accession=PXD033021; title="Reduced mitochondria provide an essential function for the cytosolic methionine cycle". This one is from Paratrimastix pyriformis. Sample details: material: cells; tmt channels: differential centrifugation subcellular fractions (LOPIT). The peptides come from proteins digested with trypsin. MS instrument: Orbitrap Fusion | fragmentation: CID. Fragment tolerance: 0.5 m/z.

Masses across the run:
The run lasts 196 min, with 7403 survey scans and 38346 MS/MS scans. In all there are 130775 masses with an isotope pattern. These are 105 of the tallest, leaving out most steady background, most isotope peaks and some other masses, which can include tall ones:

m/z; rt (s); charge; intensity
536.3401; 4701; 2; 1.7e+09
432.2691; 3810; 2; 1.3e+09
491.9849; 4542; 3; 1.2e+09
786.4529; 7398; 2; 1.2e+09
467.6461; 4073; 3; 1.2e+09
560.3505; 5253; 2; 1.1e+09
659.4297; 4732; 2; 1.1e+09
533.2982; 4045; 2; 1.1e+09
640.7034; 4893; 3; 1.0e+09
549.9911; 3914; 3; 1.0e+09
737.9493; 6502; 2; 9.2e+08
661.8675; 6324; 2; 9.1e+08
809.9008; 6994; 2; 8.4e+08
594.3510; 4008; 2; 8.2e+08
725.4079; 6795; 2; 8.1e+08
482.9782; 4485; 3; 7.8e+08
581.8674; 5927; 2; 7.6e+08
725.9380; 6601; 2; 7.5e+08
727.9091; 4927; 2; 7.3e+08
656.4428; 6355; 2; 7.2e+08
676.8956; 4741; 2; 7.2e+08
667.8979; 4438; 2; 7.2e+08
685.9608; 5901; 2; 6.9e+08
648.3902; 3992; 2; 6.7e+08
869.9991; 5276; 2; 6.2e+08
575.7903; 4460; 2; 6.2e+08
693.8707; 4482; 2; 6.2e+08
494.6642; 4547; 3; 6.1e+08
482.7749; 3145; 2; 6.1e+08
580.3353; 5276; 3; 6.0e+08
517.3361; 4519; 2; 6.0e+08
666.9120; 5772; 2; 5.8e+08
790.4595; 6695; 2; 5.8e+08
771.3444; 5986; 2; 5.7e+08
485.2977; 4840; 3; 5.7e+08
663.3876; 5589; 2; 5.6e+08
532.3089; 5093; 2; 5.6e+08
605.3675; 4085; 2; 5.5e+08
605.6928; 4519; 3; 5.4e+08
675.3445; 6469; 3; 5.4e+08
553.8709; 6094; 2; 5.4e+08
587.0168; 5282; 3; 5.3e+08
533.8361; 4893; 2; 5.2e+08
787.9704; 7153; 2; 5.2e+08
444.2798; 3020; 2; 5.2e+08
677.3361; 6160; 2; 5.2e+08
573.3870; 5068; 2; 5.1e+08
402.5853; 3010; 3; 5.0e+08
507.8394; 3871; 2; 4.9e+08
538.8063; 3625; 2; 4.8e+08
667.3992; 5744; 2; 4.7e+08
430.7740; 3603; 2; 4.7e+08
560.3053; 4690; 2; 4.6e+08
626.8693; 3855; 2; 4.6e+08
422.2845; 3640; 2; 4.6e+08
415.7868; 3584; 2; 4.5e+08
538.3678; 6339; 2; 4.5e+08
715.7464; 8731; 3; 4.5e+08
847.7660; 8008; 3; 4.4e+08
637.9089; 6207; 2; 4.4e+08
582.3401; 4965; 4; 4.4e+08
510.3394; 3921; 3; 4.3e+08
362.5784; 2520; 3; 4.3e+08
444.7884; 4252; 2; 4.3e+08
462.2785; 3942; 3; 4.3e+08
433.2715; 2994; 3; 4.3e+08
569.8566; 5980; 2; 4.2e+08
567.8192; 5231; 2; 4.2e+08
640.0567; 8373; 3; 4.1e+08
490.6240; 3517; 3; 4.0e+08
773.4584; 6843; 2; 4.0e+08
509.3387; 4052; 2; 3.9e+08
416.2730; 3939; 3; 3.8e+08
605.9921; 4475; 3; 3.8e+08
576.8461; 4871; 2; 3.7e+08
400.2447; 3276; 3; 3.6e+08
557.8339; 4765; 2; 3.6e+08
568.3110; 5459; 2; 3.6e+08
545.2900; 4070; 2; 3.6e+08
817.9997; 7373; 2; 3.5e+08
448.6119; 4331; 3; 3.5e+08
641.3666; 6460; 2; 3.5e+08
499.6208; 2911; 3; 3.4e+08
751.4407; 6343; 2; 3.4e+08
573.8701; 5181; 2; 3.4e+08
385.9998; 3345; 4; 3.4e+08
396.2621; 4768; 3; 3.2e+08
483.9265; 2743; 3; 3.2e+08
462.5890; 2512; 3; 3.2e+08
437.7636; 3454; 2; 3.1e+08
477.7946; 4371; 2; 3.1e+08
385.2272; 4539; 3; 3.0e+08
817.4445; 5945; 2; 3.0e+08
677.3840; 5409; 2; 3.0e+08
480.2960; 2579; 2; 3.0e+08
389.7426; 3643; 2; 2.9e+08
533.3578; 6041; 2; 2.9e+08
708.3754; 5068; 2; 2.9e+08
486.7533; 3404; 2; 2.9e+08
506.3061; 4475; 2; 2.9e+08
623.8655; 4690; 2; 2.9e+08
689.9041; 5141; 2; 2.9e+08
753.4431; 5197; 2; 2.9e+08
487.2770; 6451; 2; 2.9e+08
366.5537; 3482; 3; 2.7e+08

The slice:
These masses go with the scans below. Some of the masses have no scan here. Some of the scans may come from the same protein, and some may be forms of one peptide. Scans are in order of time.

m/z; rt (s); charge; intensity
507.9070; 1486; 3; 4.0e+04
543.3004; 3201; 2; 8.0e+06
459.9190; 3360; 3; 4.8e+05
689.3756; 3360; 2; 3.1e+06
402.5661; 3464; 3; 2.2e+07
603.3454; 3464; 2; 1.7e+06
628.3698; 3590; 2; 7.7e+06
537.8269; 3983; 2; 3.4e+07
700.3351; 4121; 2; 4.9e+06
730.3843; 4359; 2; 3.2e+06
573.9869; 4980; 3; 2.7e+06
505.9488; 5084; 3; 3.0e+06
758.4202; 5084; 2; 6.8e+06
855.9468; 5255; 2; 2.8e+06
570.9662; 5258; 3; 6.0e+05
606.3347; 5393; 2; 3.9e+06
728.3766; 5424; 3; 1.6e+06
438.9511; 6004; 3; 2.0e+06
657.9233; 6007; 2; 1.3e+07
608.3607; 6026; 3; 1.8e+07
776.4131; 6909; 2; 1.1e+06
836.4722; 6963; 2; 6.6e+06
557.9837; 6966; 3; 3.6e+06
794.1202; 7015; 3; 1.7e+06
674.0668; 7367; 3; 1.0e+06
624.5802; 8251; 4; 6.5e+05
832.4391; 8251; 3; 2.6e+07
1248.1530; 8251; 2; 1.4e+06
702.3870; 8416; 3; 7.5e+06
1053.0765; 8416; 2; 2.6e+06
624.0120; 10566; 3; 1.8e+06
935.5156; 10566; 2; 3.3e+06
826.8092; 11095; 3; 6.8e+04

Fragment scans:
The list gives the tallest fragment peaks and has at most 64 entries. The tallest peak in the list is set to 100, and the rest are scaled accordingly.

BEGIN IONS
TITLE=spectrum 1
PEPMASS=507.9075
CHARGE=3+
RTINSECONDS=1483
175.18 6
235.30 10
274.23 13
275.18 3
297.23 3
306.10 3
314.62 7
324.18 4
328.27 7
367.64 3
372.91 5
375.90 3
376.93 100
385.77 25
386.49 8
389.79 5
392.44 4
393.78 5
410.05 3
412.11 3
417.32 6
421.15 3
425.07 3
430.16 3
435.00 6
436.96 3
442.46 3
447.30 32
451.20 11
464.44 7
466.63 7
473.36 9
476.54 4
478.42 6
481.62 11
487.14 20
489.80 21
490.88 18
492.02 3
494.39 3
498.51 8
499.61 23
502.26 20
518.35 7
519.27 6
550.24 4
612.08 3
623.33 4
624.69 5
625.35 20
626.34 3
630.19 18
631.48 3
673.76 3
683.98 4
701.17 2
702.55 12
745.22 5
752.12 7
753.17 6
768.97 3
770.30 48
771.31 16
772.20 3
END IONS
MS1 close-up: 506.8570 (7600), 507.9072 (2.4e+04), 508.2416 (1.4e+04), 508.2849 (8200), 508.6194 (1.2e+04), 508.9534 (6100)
What it could be:
1) [TMT6plex]-C[Carbamidomethyl]QHDPHDEVR | 98%
Source protein: Coatomer subunit gamma (PAPYR_2264, A0ABQ8UPY7)
Assigned peaks: 175.18: y(1)+ | 274.23: y(2)+ | 376.93: y(6)++ | 385.77: b(4)++ | 502.26: precursor-H2O+++ | 770.30: b(4)+ | 771.31: b(4)+ M+1

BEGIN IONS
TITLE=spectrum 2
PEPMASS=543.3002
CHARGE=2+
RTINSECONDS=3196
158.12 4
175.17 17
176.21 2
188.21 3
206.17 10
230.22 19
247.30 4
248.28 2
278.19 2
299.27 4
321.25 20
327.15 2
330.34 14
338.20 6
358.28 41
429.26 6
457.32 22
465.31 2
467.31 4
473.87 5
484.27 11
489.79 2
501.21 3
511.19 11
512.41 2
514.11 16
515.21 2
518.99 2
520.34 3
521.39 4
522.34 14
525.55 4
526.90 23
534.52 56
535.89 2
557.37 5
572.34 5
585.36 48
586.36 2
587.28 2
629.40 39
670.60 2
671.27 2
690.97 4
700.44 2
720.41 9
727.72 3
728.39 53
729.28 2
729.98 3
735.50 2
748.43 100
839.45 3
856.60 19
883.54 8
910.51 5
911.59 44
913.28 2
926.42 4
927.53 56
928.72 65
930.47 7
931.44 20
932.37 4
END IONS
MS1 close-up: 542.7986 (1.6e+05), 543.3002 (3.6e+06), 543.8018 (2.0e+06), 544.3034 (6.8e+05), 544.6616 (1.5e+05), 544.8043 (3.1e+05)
What it could be:
1) [TMT6plex]-QVGAYYR | 99%
Source protein: Uncharacterized protein (PAPYR_1427, A0ABQ8USX2)
Assigned peaks: 158.12: y(1)-NH3+ | 175.17: y(1)+ | 321.25: y(2)-NH3+ | 330.34: a(1)+ | 338.20: y(2)+ | 358.28: b(1)+ | 429.26: a(2)+ | 457.32: b(2)+ | 484.27: y(3)-NH3+ | 501.21: y(3)+ | 534.52: precursor-H2O++ | 557.37: a(4)+ | 572.34: y(4)+ | 585.36: b(4)+ | 586.36: b(4)+ M+1 | 629.40: y(5)+ | 720.41: a(5)+ | 728.39: y(6)+ | 729.28: y(6)+ M+1 | 748.43: b(5)+ | 883.54: a(6)+ | 911.59: b(6)+

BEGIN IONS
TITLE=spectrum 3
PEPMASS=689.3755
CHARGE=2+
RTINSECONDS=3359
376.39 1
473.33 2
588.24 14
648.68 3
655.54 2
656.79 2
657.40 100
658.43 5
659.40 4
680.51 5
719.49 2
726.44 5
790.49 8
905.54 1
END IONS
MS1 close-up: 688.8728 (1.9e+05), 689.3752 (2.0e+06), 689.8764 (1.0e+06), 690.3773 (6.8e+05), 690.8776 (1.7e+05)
What it could be:
1) [TMT6plex]-NEDAPM[Oxidation]VK[TMT6plex] | 99%
Source protein: V-type proton ATPase subunit C (PAPYR_2569, A0ABQ8USQ3)
Assigned peaks: 376.39: y(1)+ | 473.33: b(2)+ | 588.24: b(3)+ | 659.40: b(4)+ | 680.51: precursor-H2O++ | 719.49: y(4)+ | 790.49: y(5)+ | 905.54: y(6)+

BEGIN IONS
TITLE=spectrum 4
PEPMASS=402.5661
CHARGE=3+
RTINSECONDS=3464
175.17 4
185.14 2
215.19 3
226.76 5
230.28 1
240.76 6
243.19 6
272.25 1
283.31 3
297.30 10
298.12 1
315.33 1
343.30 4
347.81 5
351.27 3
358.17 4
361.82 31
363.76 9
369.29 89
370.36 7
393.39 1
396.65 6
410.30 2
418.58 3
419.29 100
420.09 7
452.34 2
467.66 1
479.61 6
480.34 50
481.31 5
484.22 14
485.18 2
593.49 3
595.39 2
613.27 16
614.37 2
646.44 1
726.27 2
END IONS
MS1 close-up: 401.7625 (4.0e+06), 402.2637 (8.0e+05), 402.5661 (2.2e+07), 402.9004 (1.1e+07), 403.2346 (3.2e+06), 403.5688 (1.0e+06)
What it could be:
1) [TMT6plex]-LHIEDPPR | 99%
Source protein: Actin-related protein 2 (PAPYR_10373, A0ABQ8U604)
Assigned peaks: 175.17: y(1)+ | 240.76: b(2)++ | 297.30: b(3)++ | 343.30: b(1)+ | 351.27: y(3)-H2O+ | 361.82: b(4)++ | 363.76: y(6)++ | 369.29: y(3)+ | 370.36: y(3)+ M+1 | 419.29: b(5)++ | 452.34: a(2)+ | 480.34: b(2)+ | 481.31: b(2)+ M+1 | 484.22: y(4)+ | 485.18: y(4)+ M+1 | 593.49: b(3)+ | 613.27: y(5)+ | 614.37: y(5)+ M+1

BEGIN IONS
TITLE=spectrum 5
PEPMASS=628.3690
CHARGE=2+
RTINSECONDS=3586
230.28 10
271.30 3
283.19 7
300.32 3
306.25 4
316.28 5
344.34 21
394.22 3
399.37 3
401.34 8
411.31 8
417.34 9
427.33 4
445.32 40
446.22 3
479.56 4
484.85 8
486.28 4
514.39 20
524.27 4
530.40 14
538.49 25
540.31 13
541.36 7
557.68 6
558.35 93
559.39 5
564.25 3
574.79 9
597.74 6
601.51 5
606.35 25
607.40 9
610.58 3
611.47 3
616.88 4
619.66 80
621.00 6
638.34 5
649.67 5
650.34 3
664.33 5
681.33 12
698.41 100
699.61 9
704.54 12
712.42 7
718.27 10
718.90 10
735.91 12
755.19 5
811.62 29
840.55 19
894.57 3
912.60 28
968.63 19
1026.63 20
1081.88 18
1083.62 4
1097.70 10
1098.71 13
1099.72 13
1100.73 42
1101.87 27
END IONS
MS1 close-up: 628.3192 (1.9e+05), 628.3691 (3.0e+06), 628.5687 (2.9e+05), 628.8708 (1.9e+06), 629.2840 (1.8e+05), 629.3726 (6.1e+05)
What it could be:
1) [TMT6plex]-NTLPGQQLR | 99%
Source protein: Coatomer subunit gamma (PAPYR_2264, A0ABQ8UPY7)
Assigned peaks: 271.30: y(2)-NH3+ | 316.28: a(1)+ | 344.34: b(1)+ | 399.37: y(3)-NH3+ | 417.34: a(2)+ | 427.33: b(2)-H2O+ | 445.32: b(2)+ | 446.22: b(2)+ M+1 | 530.40: a(3)+ | 540.31: b(3)-H2O+ | 558.35: b(3)+ | 559.39: b(3)+ M+1 | 601.51: y(5)+ | 619.66: precursor-H2O++ | 638.34: b(4)-NH3+ | 698.41: y(6)+ | 712.42: b(5)+ | 811.62: y(7)+ | 840.55: b(6)+ | 894.57: y(8)-H2O+ | 912.60: y(8)+ | 968.63: b(7)+ | 1081.88: b(8)+

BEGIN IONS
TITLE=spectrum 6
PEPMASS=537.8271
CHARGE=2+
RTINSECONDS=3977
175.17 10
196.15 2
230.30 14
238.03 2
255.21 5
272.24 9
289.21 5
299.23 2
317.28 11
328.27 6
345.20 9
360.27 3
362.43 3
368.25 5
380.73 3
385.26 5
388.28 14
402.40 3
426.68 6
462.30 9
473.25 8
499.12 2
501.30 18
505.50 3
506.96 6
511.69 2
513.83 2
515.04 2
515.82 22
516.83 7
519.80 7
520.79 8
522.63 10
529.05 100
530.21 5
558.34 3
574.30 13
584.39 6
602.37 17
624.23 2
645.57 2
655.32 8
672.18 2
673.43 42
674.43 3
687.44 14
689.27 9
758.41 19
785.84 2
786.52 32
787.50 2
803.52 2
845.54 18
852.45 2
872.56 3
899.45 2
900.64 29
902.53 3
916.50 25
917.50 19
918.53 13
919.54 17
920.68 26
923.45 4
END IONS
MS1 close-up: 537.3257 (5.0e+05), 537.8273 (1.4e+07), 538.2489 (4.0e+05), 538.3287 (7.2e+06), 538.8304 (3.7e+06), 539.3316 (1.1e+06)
What it could be:
1) [TMT6plex]-SALTALNR | 99%
Source protein: V-type proton ATPase subunit C (PAPYR_2569, A0ABQ8USQ3)
Assigned peaks: 175.17: y(1)+ | 272.24: y(2)-NH3+ | 317.28: b(1)+ | 360.27: a(2)+ | 385.26: y(3)-NH3+ | 388.28: b(2)+ | 402.40: y(3)+ | 473.25: y(4)+ | 501.30: b(3)+ | 529.05: precursor-H2O++ | 574.30: y(5)+ | 584.39: b(4)-H2O+ | 602.37: b(4)+ | 655.32: b(5)-H2O+ | 673.43: b(5)+ | 674.43: b(5)+ M+1 | 687.44: y(6)+ | 758.41: y(7)+ | 786.52: b(6)+ | 787.50: b(6)+ M+1 | 872.56: a(7)+ | 900.64: b(7)+

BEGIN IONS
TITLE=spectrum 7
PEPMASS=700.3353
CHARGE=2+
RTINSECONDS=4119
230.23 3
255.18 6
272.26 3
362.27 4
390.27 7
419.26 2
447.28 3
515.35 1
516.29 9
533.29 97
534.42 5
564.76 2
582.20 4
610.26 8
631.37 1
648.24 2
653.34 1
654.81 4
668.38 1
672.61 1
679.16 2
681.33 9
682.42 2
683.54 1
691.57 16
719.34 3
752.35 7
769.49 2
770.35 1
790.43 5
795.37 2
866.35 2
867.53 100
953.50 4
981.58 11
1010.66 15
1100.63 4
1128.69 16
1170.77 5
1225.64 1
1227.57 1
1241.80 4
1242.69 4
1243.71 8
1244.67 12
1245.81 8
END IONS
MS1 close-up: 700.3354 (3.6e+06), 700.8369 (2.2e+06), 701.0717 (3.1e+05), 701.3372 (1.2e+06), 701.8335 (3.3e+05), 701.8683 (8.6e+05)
What it could be:
1) [TMT6plex]-C[Carbamidomethyl]GYAADNFPR | 99%
Source protein: Actin-related protein 2 (PAPYR_10373, A0ABQ8U604)
Assigned peaks: 255.18: y(2)-NH3+ | 272.26: y(2)+ | 362.27: a(1)+ | 390.27: b(1)+ | 447.28: b(2)+ | 516.29: y(4)-NH3+ | 533.29: y(4)+ | 534.42: y(4)+ M+1 | 582.20: a(3)+ | 610.26: b(3)+ | 648.24: y(5)+ | 681.33: b(4)+ | 682.42: b(4)+ M+1 | 691.57: precursor-H2O++ | 719.34: y(6)+ | 752.35: b(5)+ | 790.43: y(7)+ | 867.53: b(6)+ | 981.58: b(7)+ | 1010.66: y(9)+ | 1100.63: a(8)+ | 1128.69: b(8)+ | 1225.64: b(9)+

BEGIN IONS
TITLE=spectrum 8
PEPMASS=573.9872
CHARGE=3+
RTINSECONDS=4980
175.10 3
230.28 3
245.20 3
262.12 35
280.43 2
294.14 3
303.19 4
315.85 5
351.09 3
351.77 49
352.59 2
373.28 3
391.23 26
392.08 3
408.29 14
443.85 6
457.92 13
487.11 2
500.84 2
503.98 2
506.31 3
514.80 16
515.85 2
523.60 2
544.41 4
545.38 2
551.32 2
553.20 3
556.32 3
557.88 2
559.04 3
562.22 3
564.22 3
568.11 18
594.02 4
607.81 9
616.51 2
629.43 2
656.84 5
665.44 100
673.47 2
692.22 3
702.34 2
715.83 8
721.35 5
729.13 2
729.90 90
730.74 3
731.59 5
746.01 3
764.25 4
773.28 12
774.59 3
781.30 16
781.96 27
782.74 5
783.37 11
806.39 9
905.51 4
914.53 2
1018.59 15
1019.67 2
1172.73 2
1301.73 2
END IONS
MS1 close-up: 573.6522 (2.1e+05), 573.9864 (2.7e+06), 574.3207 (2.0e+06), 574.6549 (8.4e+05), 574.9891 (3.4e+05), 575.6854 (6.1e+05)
What it could be:
1) [TMT6plex]-K[TMT6plex]DLVNWDESR | 99%
Source protein: Uncharacterized protein (PAPYR_1427, A0ABQ8USX2)
Assigned peaks: 175.10: y(1)+ | 245.20: y(2)-NH3+ | 262.12: y(2)+ | 351.77: b(2)++ | 373.28: y(3)-H2O+ | 391.23: y(3)+ | 392.08: y(3)+ M+1 | 408.29: b(3)++ | 457.92: b(4)++ | 506.31: y(4)+ | 514.80: b(5)++ | 568.11: precursor-H2O+++ | 607.81: b(6)++ | 665.44: b(7)++ | 692.22: y(5)+ | 702.34: b(2)+ | 729.90: b(8)++ | 773.28: b(9)++ | 806.39: y(6)+ | 905.51: y(7)+ | 914.53: b(4)+ | 1018.59: y(8)+ | 1019.67: y(8)+ M+1

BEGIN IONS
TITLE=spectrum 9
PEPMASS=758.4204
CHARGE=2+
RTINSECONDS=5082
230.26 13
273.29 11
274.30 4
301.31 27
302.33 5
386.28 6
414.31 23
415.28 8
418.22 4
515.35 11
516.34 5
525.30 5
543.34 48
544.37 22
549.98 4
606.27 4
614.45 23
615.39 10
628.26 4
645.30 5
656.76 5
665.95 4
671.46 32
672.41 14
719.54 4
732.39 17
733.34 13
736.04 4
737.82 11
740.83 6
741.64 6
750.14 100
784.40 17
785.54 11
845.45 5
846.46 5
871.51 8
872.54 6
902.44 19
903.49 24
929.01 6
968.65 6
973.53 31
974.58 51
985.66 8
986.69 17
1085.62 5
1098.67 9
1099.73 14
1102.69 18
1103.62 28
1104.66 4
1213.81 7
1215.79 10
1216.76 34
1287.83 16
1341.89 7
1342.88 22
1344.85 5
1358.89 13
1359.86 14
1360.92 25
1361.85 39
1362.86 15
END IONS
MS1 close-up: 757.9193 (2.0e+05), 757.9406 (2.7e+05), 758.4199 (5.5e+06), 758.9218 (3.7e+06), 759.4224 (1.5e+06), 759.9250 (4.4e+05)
What it could be:
1) [TMT6plex]-ALEAGLSNINER | 99%
Source protein: Coatomer subunit gamma (PAPYR_2264, A0ABQ8UPY7)
Assigned peaks: 273.29: a(1)+ | 301.31: b(1)+ | 386.28: a(2)+ | 414.31: b(2)+ | 415.28: b(2)+ M+1 | 418.22: y(3)+ | 515.35: a(3)+ | 525.30: b(3)-H2O+ | 543.34: b(3)+ | 544.37: b(3)+ M+1 | 614.45: b(4)+ | 615.39: b(4)+ M+1 | 628.26: y(5)-NH3+ | 645.30: y(5)+ | 671.46: b(5)+ | 672.41: b(5)+ M+1 | 732.39: y(6)+ | 784.40: b(6)+ | 785.54: b(6)+ M+1 | 845.45: y(7)+ | 871.51: b(7)+ | 902.44: y(8)+ | 968.65: b(8)-NH3+ | 973.53: y(9)+ | 985.66: b(8)+ | 1085.62: y(10)-NH3+ | 1098.67: b(9)+ | 1102.69: y(10)+ | 1215.79: y(11)+ | 1341.89: b(11)+

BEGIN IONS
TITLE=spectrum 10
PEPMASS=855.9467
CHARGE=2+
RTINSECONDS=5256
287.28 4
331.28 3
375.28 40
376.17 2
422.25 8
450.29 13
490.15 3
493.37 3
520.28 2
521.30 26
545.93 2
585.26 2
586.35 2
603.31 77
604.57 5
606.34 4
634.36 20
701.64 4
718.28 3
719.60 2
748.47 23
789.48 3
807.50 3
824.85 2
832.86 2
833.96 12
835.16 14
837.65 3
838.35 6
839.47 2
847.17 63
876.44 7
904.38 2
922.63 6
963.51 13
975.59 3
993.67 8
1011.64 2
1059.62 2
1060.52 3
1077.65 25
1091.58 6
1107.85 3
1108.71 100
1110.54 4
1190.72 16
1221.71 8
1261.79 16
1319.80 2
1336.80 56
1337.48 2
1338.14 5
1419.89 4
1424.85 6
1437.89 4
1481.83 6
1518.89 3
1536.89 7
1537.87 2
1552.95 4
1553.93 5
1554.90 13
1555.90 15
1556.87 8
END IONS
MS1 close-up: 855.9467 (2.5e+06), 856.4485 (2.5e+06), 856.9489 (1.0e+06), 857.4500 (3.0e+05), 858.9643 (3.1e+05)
What it could be:
1) [TMT6plex]-GYALNSSADLDTVR | 99%
Source protein: Actin-related protein 2 (PAPYR_10373, A0ABQ8U604)
Assigned peaks: 287.28: b(1)+ | 375.28: y(3)+ | 376.17: y(3)+ M+1 | 422.25: a(2)+ | 450.29: b(2)+ | 490.15: y(4)+ | 493.37: a(3)+ | 521.30: b(3)+ | 585.26: y(5)-H2O+ | 586.35: y(5)-NH3+ | 603.31: y(5)+ | 606.34: a(4)+ | 634.36: b(4)+ | 718.28: y(6)+ | 748.47: b(5)+ | 789.48: y(7)+ | 807.50: a(6)+ | 847.17: precursor-H2O++ | 876.44: y(8)+ | 922.63: b(7)+ | 963.51: y(9)+ | 975.59: b(8)-H2O+ | 993.67: b(8)+ | 1059.62: y(10)-H2O+ | 1060.52: y(10)-NH3+ | 1077.65: y(10)+ | 1091.58: b(9)-NH3+ | 1108.71: b(9)+ | 1190.72: y(11)+ | 1221.71: b(10)+ | 1261.79: y(12)+ | 1319.80: b(11)-NH3+ | 1336.80: b(11)+ | 1419.89: b(12)-H2O+ | 1424.85: y(13)+ | 1437.89: b(12)+ | 1518.89: b(13)-H2O+ | 1536.89: b(13)+ | 1537.87: b(13)+ M+1

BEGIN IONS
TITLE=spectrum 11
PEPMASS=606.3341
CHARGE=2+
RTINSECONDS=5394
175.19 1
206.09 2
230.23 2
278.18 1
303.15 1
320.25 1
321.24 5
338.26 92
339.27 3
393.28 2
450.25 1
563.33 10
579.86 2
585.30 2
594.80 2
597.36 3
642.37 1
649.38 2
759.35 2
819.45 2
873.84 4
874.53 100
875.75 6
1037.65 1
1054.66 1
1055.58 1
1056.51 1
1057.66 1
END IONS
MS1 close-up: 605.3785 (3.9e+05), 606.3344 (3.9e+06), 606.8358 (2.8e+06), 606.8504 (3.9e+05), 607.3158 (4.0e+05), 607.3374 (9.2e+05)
What it could be:
1) [TMT6plex]-YGLPVDYR | 99%
Source protein: V-type proton ATPase subunit C (PAPYR_2569, A0ABQ8USQ3)
Assigned peaks: 175.19: y(1)+ | 320.25: y(2)-H2O+ | 321.24: y(2)-NH3+ | 338.26: y(2)+ | 393.28: b(1)+ | 450.25: b(2)+ | 563.33: b(3)+ | 597.36: precursor-H2O++ | 649.38: y(5)+ | 819.45: y(7)+ | 874.53: b(6)+

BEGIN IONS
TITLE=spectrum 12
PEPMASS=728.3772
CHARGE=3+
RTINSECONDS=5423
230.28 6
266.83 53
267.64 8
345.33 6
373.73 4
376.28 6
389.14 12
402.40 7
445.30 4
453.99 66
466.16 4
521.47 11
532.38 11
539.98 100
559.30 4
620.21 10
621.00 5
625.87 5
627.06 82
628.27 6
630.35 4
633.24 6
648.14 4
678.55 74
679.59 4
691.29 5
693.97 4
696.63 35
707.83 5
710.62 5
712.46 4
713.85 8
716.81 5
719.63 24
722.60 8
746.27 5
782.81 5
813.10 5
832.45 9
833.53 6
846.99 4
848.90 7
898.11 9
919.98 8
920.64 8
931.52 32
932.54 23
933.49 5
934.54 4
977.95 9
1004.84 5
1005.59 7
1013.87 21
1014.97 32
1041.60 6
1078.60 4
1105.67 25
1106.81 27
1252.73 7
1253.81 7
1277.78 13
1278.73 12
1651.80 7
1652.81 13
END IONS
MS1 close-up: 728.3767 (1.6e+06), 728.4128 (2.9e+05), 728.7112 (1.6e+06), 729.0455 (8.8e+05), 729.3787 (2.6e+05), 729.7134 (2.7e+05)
What it could be:
1) [TMT6plex]-AMSNLGQPNPNEAAAVDVR | 85%
2) [TMT6plex]-DFQVITGDGDMQDK[TMT6plex]R | 5%
More than one peptide fits the precursor and some of the fragments.
Source protein: DNA topoisomerase (PAPYR_3320, A0ABQ8UNE0)
Assigned peaks (best match): 389.14: y(3)+ | 521.47: y(10)++ | 559.30: y(5)+ | 620.21: b(10)++ | 627.06: y(12)++ | 630.35: y(6)+ | 633.24: b(4)+ | 719.63: y(14)++ | 722.60: precursor-H2O+++ | 746.27: b(5)+ | 813.10: b(14)++ | 898.11: b(16)++ | 931.52: b(7)+ | 932.54: b(7)+ M+1 | 1041.60: y(10)+ | 1252.73: y(12)+ | 1253.81: y(12)+ M+1

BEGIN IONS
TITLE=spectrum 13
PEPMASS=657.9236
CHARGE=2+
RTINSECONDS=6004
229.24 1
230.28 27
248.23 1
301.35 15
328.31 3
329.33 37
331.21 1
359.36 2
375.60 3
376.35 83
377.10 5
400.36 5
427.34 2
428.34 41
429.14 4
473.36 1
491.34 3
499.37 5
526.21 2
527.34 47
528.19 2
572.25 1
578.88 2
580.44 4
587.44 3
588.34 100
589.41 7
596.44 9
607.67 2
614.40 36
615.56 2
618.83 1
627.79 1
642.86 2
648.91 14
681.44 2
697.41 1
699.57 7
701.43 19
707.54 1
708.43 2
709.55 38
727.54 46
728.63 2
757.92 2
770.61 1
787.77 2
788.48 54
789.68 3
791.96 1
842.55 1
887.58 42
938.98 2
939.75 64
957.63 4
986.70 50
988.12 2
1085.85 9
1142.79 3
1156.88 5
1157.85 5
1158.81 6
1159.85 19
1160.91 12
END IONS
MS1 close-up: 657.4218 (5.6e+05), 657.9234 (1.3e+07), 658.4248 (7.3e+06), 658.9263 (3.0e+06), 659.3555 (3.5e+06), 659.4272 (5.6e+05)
What it could be:
1) [TMT6plex]-VVVSLPDK[TMT6plex] | 99%
Source protein: Coatomer subunit gamma (PAPYR_2264, A0ABQ8UPY7)
Assigned peaks: 301.35: a(1)+ | 329.33: b(1)+ | 376.35: y(1)+ | 400.36: a(2)+ | 428.34: b(2)+ | 491.34: y(2)+ | 499.37: a(3)+ | 527.34: b(3)+ | 528.19: b(3)+ M+1 | 588.34: y(3)+ | 589.41: y(3)+ M+1 | 596.44: b(4)-H2O+ | 614.40: b(4)+ | 615.56: b(4)+ M+1 | 648.91: precursor-H2O++ | 699.57: a(5)+ | 701.43: y(4)+ | 709.55: b(5)-H2O+ | 727.54: b(5)+ | 728.63: b(5)+ M+1 | 788.48: y(5)+ | 789.68: y(5)+ M+1 | 887.58: y(6)+ | 939.75: b(7)+ | 986.70: y(7)+

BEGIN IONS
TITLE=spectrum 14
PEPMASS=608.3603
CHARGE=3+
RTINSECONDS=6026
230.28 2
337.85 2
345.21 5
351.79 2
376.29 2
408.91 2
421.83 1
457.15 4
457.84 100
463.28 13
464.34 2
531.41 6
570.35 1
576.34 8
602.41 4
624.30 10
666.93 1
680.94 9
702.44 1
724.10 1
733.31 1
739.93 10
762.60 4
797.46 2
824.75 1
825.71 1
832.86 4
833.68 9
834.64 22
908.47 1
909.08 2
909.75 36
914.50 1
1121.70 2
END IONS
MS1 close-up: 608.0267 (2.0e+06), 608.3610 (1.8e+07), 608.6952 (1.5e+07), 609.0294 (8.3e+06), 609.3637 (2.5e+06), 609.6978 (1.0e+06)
What it could be:
1) [TMT6plex]-DK[TMT6plex]PDFWISK[TMT6plex] | 99%
Source protein: Actin-related protein 2 (PAPYR_10373, A0ABQ8U604)
Assigned peaks: 345.21: b(1)+ | 376.29: y(1)+ | 457.84: b(4)++ | 463.28: y(2)+ | 464.34: y(2)+ M+1 | 531.41: b(5)++ | 576.34: y(3)+ | 602.41: precursor-H2O+++ | 624.30: b(6)++ | 680.94: b(7)++ | 739.93: y(8)++ | 762.60: y(4)+ | 909.75: y(5)+ | 914.50: b(4)+ | 1121.70: y(7)+

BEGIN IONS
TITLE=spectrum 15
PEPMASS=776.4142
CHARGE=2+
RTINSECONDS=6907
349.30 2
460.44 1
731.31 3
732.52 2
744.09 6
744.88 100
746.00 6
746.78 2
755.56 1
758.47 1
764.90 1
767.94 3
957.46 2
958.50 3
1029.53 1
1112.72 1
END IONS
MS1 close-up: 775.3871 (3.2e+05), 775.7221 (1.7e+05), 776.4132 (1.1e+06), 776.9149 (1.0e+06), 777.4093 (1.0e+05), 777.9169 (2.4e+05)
What it could be:
1) [TMT6plex]-FM[Oxidation]APEALFQPR | 60%
Source protein: Actin-related protein 2 (PAPYR_10373, A0ABQ8U604), if the peptide is right
Assigned peaks: 731.31: y(6)+

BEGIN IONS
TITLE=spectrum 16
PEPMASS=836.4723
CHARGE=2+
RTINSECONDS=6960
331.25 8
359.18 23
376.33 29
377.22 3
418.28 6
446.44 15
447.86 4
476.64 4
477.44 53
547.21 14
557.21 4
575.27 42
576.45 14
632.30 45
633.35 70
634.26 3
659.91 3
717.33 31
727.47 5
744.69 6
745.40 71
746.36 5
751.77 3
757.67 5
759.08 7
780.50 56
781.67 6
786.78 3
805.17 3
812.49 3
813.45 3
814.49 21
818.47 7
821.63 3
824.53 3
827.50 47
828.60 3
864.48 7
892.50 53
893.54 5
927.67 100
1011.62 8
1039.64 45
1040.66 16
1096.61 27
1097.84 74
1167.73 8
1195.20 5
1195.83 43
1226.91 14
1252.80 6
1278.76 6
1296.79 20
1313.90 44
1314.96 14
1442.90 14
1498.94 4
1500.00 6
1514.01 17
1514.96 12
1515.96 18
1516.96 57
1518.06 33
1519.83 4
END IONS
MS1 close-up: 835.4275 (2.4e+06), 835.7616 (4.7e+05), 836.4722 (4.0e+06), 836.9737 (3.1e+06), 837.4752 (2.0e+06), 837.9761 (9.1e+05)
What it could be:
1) [TMT6plex]-ESEGIFFGVTK[TMT6plex] | 99%
Source protein: Coatomer subunit gamma (PAPYR_2264, A0ABQ8UPY7)
Assigned peaks: 331.25: a(1)+ | 359.18: b(1)+ | 376.33: y(1)+ | 377.22: y(1)+ M+1 | 418.28: a(2)+ | 446.44: b(2)+ | 477.44: y(2)+ | 547.21: a(3)+ | 557.21: b(3)-H2O+ | 575.27: b(3)+ | 632.30: b(4)+ | 633.35: y(4)+ | 634.26: y(4)+ M+1 | 727.47: b(5)-H2O+ | 745.40: b(5)+ | 746.36: b(5)+ M+1 | 780.50: y(5)+ | 781.67: y(5)+ M+1 | 827.50: precursor-H2O++ | 864.48: a(6)+ | 892.50: b(6)+ | 893.54: b(6)+ M+1 | 927.67: y(6)+ | 1011.62: a(7)+ | 1039.64: b(7)+ | 1096.61: b(8)+ | 1097.84: y(8)+ | 1167.73: a(9)+ | 1195.83: b(9)+ | 1226.91: y(9)+ | 1278.76: b(10)-H2O+ | 1296.79: b(10)+ | 1313.90: y(10)+ | 1314.96: y(10)+ M+1

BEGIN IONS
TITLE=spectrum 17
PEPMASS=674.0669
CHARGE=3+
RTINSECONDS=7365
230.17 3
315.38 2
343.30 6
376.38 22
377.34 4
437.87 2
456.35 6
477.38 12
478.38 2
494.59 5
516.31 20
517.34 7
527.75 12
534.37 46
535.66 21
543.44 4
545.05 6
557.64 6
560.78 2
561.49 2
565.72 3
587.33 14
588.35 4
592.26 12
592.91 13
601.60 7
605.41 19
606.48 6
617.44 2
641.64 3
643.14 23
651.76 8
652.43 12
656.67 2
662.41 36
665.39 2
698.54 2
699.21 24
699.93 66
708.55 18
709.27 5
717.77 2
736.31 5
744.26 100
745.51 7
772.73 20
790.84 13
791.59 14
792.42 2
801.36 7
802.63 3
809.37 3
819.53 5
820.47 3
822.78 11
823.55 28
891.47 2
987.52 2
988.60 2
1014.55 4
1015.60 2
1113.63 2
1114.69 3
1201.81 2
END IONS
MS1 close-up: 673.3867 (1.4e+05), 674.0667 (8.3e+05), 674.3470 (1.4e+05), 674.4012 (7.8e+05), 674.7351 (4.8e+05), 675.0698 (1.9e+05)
What it could be:
1) [TMT6plex]-ATFNPNLTITIAGTK[TMT6plex] | 99%
Source protein: Uncharacterized protein (PAPYR_1427, A0ABQ8USX2)
Assigned peaks: 376.38: y(1)+ | 377.34: y(1)+ M+1 | 477.38: y(2)+ | 478.38: y(2)+ M+1 | 494.59: b(7)++ | 516.31: y(3)-H2O+ | 534.37: y(3)+ | 545.05: b(8)++ | 587.33: y(4)-H2O+ | 592.26: b(9)-H2O++ | 601.60: b(9)++ | 605.41: y(4)+ | 606.48: y(4)+ M+1 | 643.14: b(10)-H2O++ | 651.76: b(10)++ | 708.55: b(11)++ | 744.26: b(12)++ | 772.73: b(13)++ | 819.53: y(6)+ | 820.47: y(6)+ M+1 | 822.78: b(14)++ | 987.52: b(7)+ | 1201.81: b(9)+

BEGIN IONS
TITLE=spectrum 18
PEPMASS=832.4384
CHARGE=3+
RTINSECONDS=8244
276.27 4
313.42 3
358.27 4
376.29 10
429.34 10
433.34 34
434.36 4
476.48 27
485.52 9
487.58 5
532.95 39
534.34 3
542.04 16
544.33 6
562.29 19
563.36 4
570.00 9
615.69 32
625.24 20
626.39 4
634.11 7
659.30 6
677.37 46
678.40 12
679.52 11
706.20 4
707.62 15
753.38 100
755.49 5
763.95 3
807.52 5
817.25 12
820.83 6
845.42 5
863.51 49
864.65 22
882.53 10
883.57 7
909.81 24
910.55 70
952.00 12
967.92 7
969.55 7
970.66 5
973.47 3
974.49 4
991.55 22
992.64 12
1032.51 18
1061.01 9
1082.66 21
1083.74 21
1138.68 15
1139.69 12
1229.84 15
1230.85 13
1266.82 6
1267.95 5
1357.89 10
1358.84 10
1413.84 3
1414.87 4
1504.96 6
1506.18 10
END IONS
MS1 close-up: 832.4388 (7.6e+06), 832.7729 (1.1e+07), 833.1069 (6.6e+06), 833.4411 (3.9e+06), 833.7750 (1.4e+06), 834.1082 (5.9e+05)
What it could be:
1) [TMT6plex]-QAPVEQSLFQFQWDEGK[TMT6plex] | 99%
Source protein: V-type proton ATPase subunit C (PAPYR_2569, A0ABQ8USQ3)
Assigned peaks: 376.29: y(1)+ | 429.34: b(2)+ | 433.34: y(2)+ | 434.36: y(2)+ M+1 | 485.52: b(7)++ | 532.95: b(8)-H2O++ | 542.04: b(8)++ | 544.33: y(3)-H2O+ | 562.29: y(3)+ | 563.36: y(3)+ M+1 | 570.00: y(7)++ | 615.69: b(9)++ | 634.11: y(8)++ | 677.37: y(4)+ | 678.40: y(4)+ M+1 | 707.62: y(9)++ | 753.38: b(11)++ | 763.95: y(10)++ | 807.52: y(11)++ | 817.25: b(12)++ | 845.42: y(5)-H2O+ | 863.51: y(5)+ | 864.65: y(5)+ M+1 | 882.53: b(6)+ | 883.57: b(6)+ M+1 | 969.55: b(7)+ | 970.66: b(7)+ M+1 | 973.47: y(6)-H2O+ | 974.49: y(6)-NH3+ | 991.55: y(6)+ | 992.64: y(6)+ M+1 | 1082.66: b(8)+ | 1138.68: y(7)+ | 1139.69: y(7)+ M+1 | 1229.84: b(9)+ | 1230.85: b(9)+ M+1 | 1357.89: b(10)+ | 1358.84: b(10)+ M+1 | 1413.84: y(9)+ | 1504.96: b(11)+

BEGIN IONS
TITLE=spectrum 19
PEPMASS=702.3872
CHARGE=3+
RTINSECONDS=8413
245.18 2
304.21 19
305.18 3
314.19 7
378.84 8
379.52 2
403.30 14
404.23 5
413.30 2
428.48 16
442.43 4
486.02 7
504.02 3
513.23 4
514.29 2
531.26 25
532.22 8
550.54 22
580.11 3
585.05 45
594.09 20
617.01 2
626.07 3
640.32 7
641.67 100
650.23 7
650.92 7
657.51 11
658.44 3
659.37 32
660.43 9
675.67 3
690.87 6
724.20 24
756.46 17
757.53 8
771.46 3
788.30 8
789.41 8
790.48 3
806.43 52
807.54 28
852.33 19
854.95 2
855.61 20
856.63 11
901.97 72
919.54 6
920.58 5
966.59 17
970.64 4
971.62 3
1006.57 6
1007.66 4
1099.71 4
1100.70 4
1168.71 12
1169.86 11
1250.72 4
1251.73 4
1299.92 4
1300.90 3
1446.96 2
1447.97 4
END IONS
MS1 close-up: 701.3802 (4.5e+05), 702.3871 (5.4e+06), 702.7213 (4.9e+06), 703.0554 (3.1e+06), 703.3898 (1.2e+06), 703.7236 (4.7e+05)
What it could be:
1) [TMT6plex]-VLSQVVDESLFQQVER | 99%
Source protein: Coatomer subunit gamma (PAPYR_2264, A0ABQ8UPY7)
Assigned peaks: 304.21: y(2)+ | 403.30: y(3)+ | 404.23: y(3)+ M+1 | 428.48: b(6)++ | 442.43: b(2)+ | 504.02: y(8)++ | 513.23: y(4)-H2O+ | 531.26: y(4)+ | 532.22: y(4)+ M+1 | 550.54: b(8)++ | 585.05: b(9)-H2O++ | 594.09: b(9)++ | 626.07: y(10)++ | 640.32: b(4)-NH3+ | 641.67: b(10)-H2O++ | 657.51: b(4)+ | 658.44: b(4)+ M+1 | 659.37: y(5)+ | 660.43: y(5)+ M+1 | 724.20: b(11)++ | 756.46: b(5)+ | 757.53: b(5)+ M+1 | 806.43: y(6)+ | 807.54: y(6)+ M+1 | 852.33: b(13)++ | 855.61: b(6)+ | 856.63: b(6)+ M+1 | 901.97: b(14)++ | 919.54: y(7)+ | 970.64: b(7)+ | 971.62: b(7)+ M+1 | 1006.57: y(8)+ | 1007.66: y(8)+ M+1 | 1099.71: b(8)+ | 1168.71: b(9)-H2O+ | 1169.86: b(9)-H2O+ M+1 | 1250.72: y(10)+ | 1446.96: b(11)+

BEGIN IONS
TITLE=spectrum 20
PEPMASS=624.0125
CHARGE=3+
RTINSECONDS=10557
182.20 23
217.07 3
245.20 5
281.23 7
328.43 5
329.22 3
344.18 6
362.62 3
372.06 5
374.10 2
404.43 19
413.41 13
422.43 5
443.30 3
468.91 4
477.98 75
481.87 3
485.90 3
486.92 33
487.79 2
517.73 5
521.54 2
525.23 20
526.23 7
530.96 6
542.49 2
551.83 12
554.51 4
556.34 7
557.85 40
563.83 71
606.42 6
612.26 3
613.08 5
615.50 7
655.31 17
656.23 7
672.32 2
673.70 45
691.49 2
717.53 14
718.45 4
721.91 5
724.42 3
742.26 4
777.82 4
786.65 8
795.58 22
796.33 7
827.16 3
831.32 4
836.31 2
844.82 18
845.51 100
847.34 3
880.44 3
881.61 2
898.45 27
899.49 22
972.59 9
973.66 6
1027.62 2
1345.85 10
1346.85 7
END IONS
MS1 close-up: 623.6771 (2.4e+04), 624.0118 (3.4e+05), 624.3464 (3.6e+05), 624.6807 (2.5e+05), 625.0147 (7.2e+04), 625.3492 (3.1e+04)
What it could be:
1) [TMT6plex]-AAALVSTEPYLPFVY | 90%
Source protein: V-type proton ATPase subunit C (PAPYR_2569, A0ABQ8USQ3)
Assigned peaks: 182.20: y(1)+ | 281.23: y(2)+ | 344.18: a(2)+ | 413.41: b(7)-H2O++ | 422.43: b(7)++ | 443.30: b(3)+ | 477.98: b(8)-H2O++ | 486.92: b(8)++ | 525.23: y(4)+ | 526.23: y(4)+ M+1 | 556.34: b(4)+ | 655.31: b(5)+ | 656.23: b(5)+ M+1 | 673.70: b(11)++ | 721.91: b(12)++ | 724.42: b(6)-H2O+ | 795.58: b(13)++ | 844.82: b(14)++ | 898.45: y(7)+ | 972.59: b(8)+ | 973.66: b(8)+ M+1 | 1027.62: y(8)+ | 1345.85: b(11)+ | 1346.85: b(11)+ M+1

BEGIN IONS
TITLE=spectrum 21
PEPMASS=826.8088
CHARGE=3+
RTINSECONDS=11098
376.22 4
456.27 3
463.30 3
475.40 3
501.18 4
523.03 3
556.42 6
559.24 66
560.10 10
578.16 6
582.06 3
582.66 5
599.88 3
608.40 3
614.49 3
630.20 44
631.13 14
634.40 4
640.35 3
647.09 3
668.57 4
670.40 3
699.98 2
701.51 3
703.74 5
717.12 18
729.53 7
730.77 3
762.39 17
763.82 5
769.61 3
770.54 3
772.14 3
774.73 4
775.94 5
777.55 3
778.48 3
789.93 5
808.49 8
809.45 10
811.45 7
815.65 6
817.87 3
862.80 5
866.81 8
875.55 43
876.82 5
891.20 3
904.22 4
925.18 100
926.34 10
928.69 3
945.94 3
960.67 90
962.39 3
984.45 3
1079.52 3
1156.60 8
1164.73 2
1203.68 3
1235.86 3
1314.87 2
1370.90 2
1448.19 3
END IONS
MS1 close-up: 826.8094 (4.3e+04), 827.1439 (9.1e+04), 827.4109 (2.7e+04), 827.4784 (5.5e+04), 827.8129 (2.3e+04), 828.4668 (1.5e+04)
What it could be:
1) [TMT6plex]-ALAAPLDLVAAGC[Carbamidomethyl]ALLVAPTWR | 90%
Source protein: Uncharacterized protein (PAPYR_1427, A0ABQ8USX2)
Assigned peaks: 556.42: b(4)+ | 559.24: y(4)+ | 560.10: y(4)+ M+1 | 630.20: y(5)+ | 631.13: y(5)+ M+1 | 647.09: b(12)++ | 729.53: y(6)+ | 762.39: b(14)++ | 875.55: b(16)++ | 925.18: b(17)++ | 960.67: b(18)++ | 1164.73: b(10)+ | 1235.86: b(11)+ | 1314.87: y(12)+

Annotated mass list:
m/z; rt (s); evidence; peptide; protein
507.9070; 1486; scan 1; [TMT6plex]-C[Carbamidomethyl]QHDPHDEVR; Coatomer subunit gamma (A0ABQ8UPY7)
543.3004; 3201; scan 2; [TMT6plex]-QVGAYYR; Uncharacterized protein (A0ABQ8USX2)
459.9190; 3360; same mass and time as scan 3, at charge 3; [TMT6plex]-NEDAPM[Oxidation]VK[TMT6plex]; V-type proton ATPase subunit C (A0ABQ8USQ3)
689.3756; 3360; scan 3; [TMT6plex]-NEDAPM[Oxidation]VK[TMT6plex]; V-type proton ATPase subunit C (A0ABQ8USQ3)
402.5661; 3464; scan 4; [TMT6plex]-LHIEDPPR; Actin-related protein 2 (A0ABQ8U604)
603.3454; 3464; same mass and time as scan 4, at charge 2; [TMT6plex]-LHIEDPPR; Actin-related protein 2 (A0ABQ8U604)
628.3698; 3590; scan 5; [TMT6plex]-NTLPGQQLR; Coatomer subunit gamma (A0ABQ8UPY7)
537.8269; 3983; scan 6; [TMT6plex]-SALTALNR; V-type proton ATPase subunit C (A0ABQ8USQ3)
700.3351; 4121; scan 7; [TMT6plex]-C[Carbamidomethyl]GYAADNFPR; Actin-related protein 2 (A0ABQ8U604)
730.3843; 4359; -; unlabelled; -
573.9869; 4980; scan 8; [TMT6plex]-K[TMT6plex]DLVNWDESR; Uncharacterized protein (A0ABQ8USX2)
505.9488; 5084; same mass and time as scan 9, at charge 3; [TMT6plex]-ALEAGLSNINER; Coatomer subunit gamma (A0ABQ8UPY7)
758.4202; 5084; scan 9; [TMT6plex]-ALEAGLSNINER; Coatomer subunit gamma (A0ABQ8UPY7)
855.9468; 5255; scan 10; [TMT6plex]-GYALNSSADLDTVR; Actin-related protein 2 (A0ABQ8U604)
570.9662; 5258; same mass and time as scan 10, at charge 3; [TMT6plex]-GYALNSSADLDTVR; Actin-related protein 2 (A0ABQ8U604)
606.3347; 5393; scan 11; [TMT6plex]-YGLPVDYR; V-type proton ATPase subunit C (A0ABQ8USQ3)
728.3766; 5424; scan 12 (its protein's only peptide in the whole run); [TMT6plex]-AMSNLGQPNPNEAAAVDVR; DNA topoisomerase (A0ABQ8UNE0) (rests on one peptide)
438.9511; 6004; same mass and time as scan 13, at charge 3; [TMT6plex]-VVVSLPDK[TMT6plex]; Coatomer subunit gamma (A0ABQ8UPY7)
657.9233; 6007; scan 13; [TMT6plex]-VVVSLPDK[TMT6plex]; Coatomer subunit gamma (A0ABQ8UPY7)
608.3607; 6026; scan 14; [TMT6plex]-DK[TMT6plex]PDFWISK[TMT6plex]; Actin-related protein 2 (A0ABQ8U604)
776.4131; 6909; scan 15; [TMT6plex]-FM[Oxidation]APEALFQPR (uncertain); Actin-related protein 2 (A0ABQ8U604), if the peptide is right
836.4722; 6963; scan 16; [TMT6plex]-ESEGIFFGVTK[TMT6plex]; Coatomer subunit gamma (A0ABQ8UPY7)
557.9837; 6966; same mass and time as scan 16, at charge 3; [TMT6plex]-ESEGIFFGVTK[TMT6plex]; Coatomer subunit gamma (A0ABQ8UPY7)
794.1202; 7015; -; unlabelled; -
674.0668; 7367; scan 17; [TMT6plex]-ATFNPNLTITIAGTK[TMT6plex]; Uncharacterized protein (A0ABQ8USX2)
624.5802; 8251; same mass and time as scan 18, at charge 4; [TMT6plex]-QAPVEQSLFQFQWDEGK[TMT6plex]; V-type proton ATPase subunit C (A0ABQ8USQ3)
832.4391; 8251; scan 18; [TMT6plex]-QAPVEQSLFQFQWDEGK[TMT6plex]; V-type proton ATPase subunit C (A0ABQ8USQ3)
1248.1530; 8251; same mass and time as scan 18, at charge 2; [TMT6plex]-QAPVEQSLFQFQWDEGK[TMT6plex]; V-type proton ATPase subunit C (A0ABQ8USQ3)
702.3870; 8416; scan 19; [TMT6plex]-VLSQVVDESLFQQVER; Coatomer subunit gamma (A0ABQ8UPY7)
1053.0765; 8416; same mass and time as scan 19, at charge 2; [TMT6plex]-VLSQVVDESLFQQVER; Coatomer subunit gamma (A0ABQ8UPY7)
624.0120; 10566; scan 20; [TMT6plex]-AAALVSTEPYLPFVY; V-type proton ATPase subunit C (A0ABQ8USQ3)
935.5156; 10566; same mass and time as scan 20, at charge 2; [TMT6plex]-AAALVSTEPYLPFVY; V-type proton ATPase subunit C (A0ABQ8USQ3)
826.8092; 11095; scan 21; [TMT6plex]-ALAAPLDLVAAGC[Carbamidomethyl]ALLVAPTWR; Uncharacterized protein (A0ABQ8USX2)

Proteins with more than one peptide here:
- Scans 1, 5, 9, 13, 16 and 19: 6 peptides of Coatomer subunit gamma (PAPYR_2264, A0ABQ8UPY7). These scans cover residues 141-151, 203-218, 334-345, 353-360, 625-634 and 812-820 of its 1022 residues.
- Scans 2, 8, 17 and 21: 4 peptides of Uncharacterized protein (PAPYR_1427, A0ABQ8USX2). These scans cover residues 314-323, 512-526, 816-837 and 924-930 of its 1196 residues.
- Scans 3, 6, 11, 18 and 20: 5 peptides of V-type proton ATPase subunit C (PAPYR_2569, A0ABQ8USQ3). These scans cover residues 79-103, 141-148, 302-309 and 357-371 of its 385 residues.
- Scans 4, 7, 10 and 14: 4 peptides of Actin-related protein 2 (PAPYR_10373, A0ABQ8U604). These scans cover residues 34-43, 213-226, 354-361 and 379-387 of its 399 residues. Scan 15 may belong here too.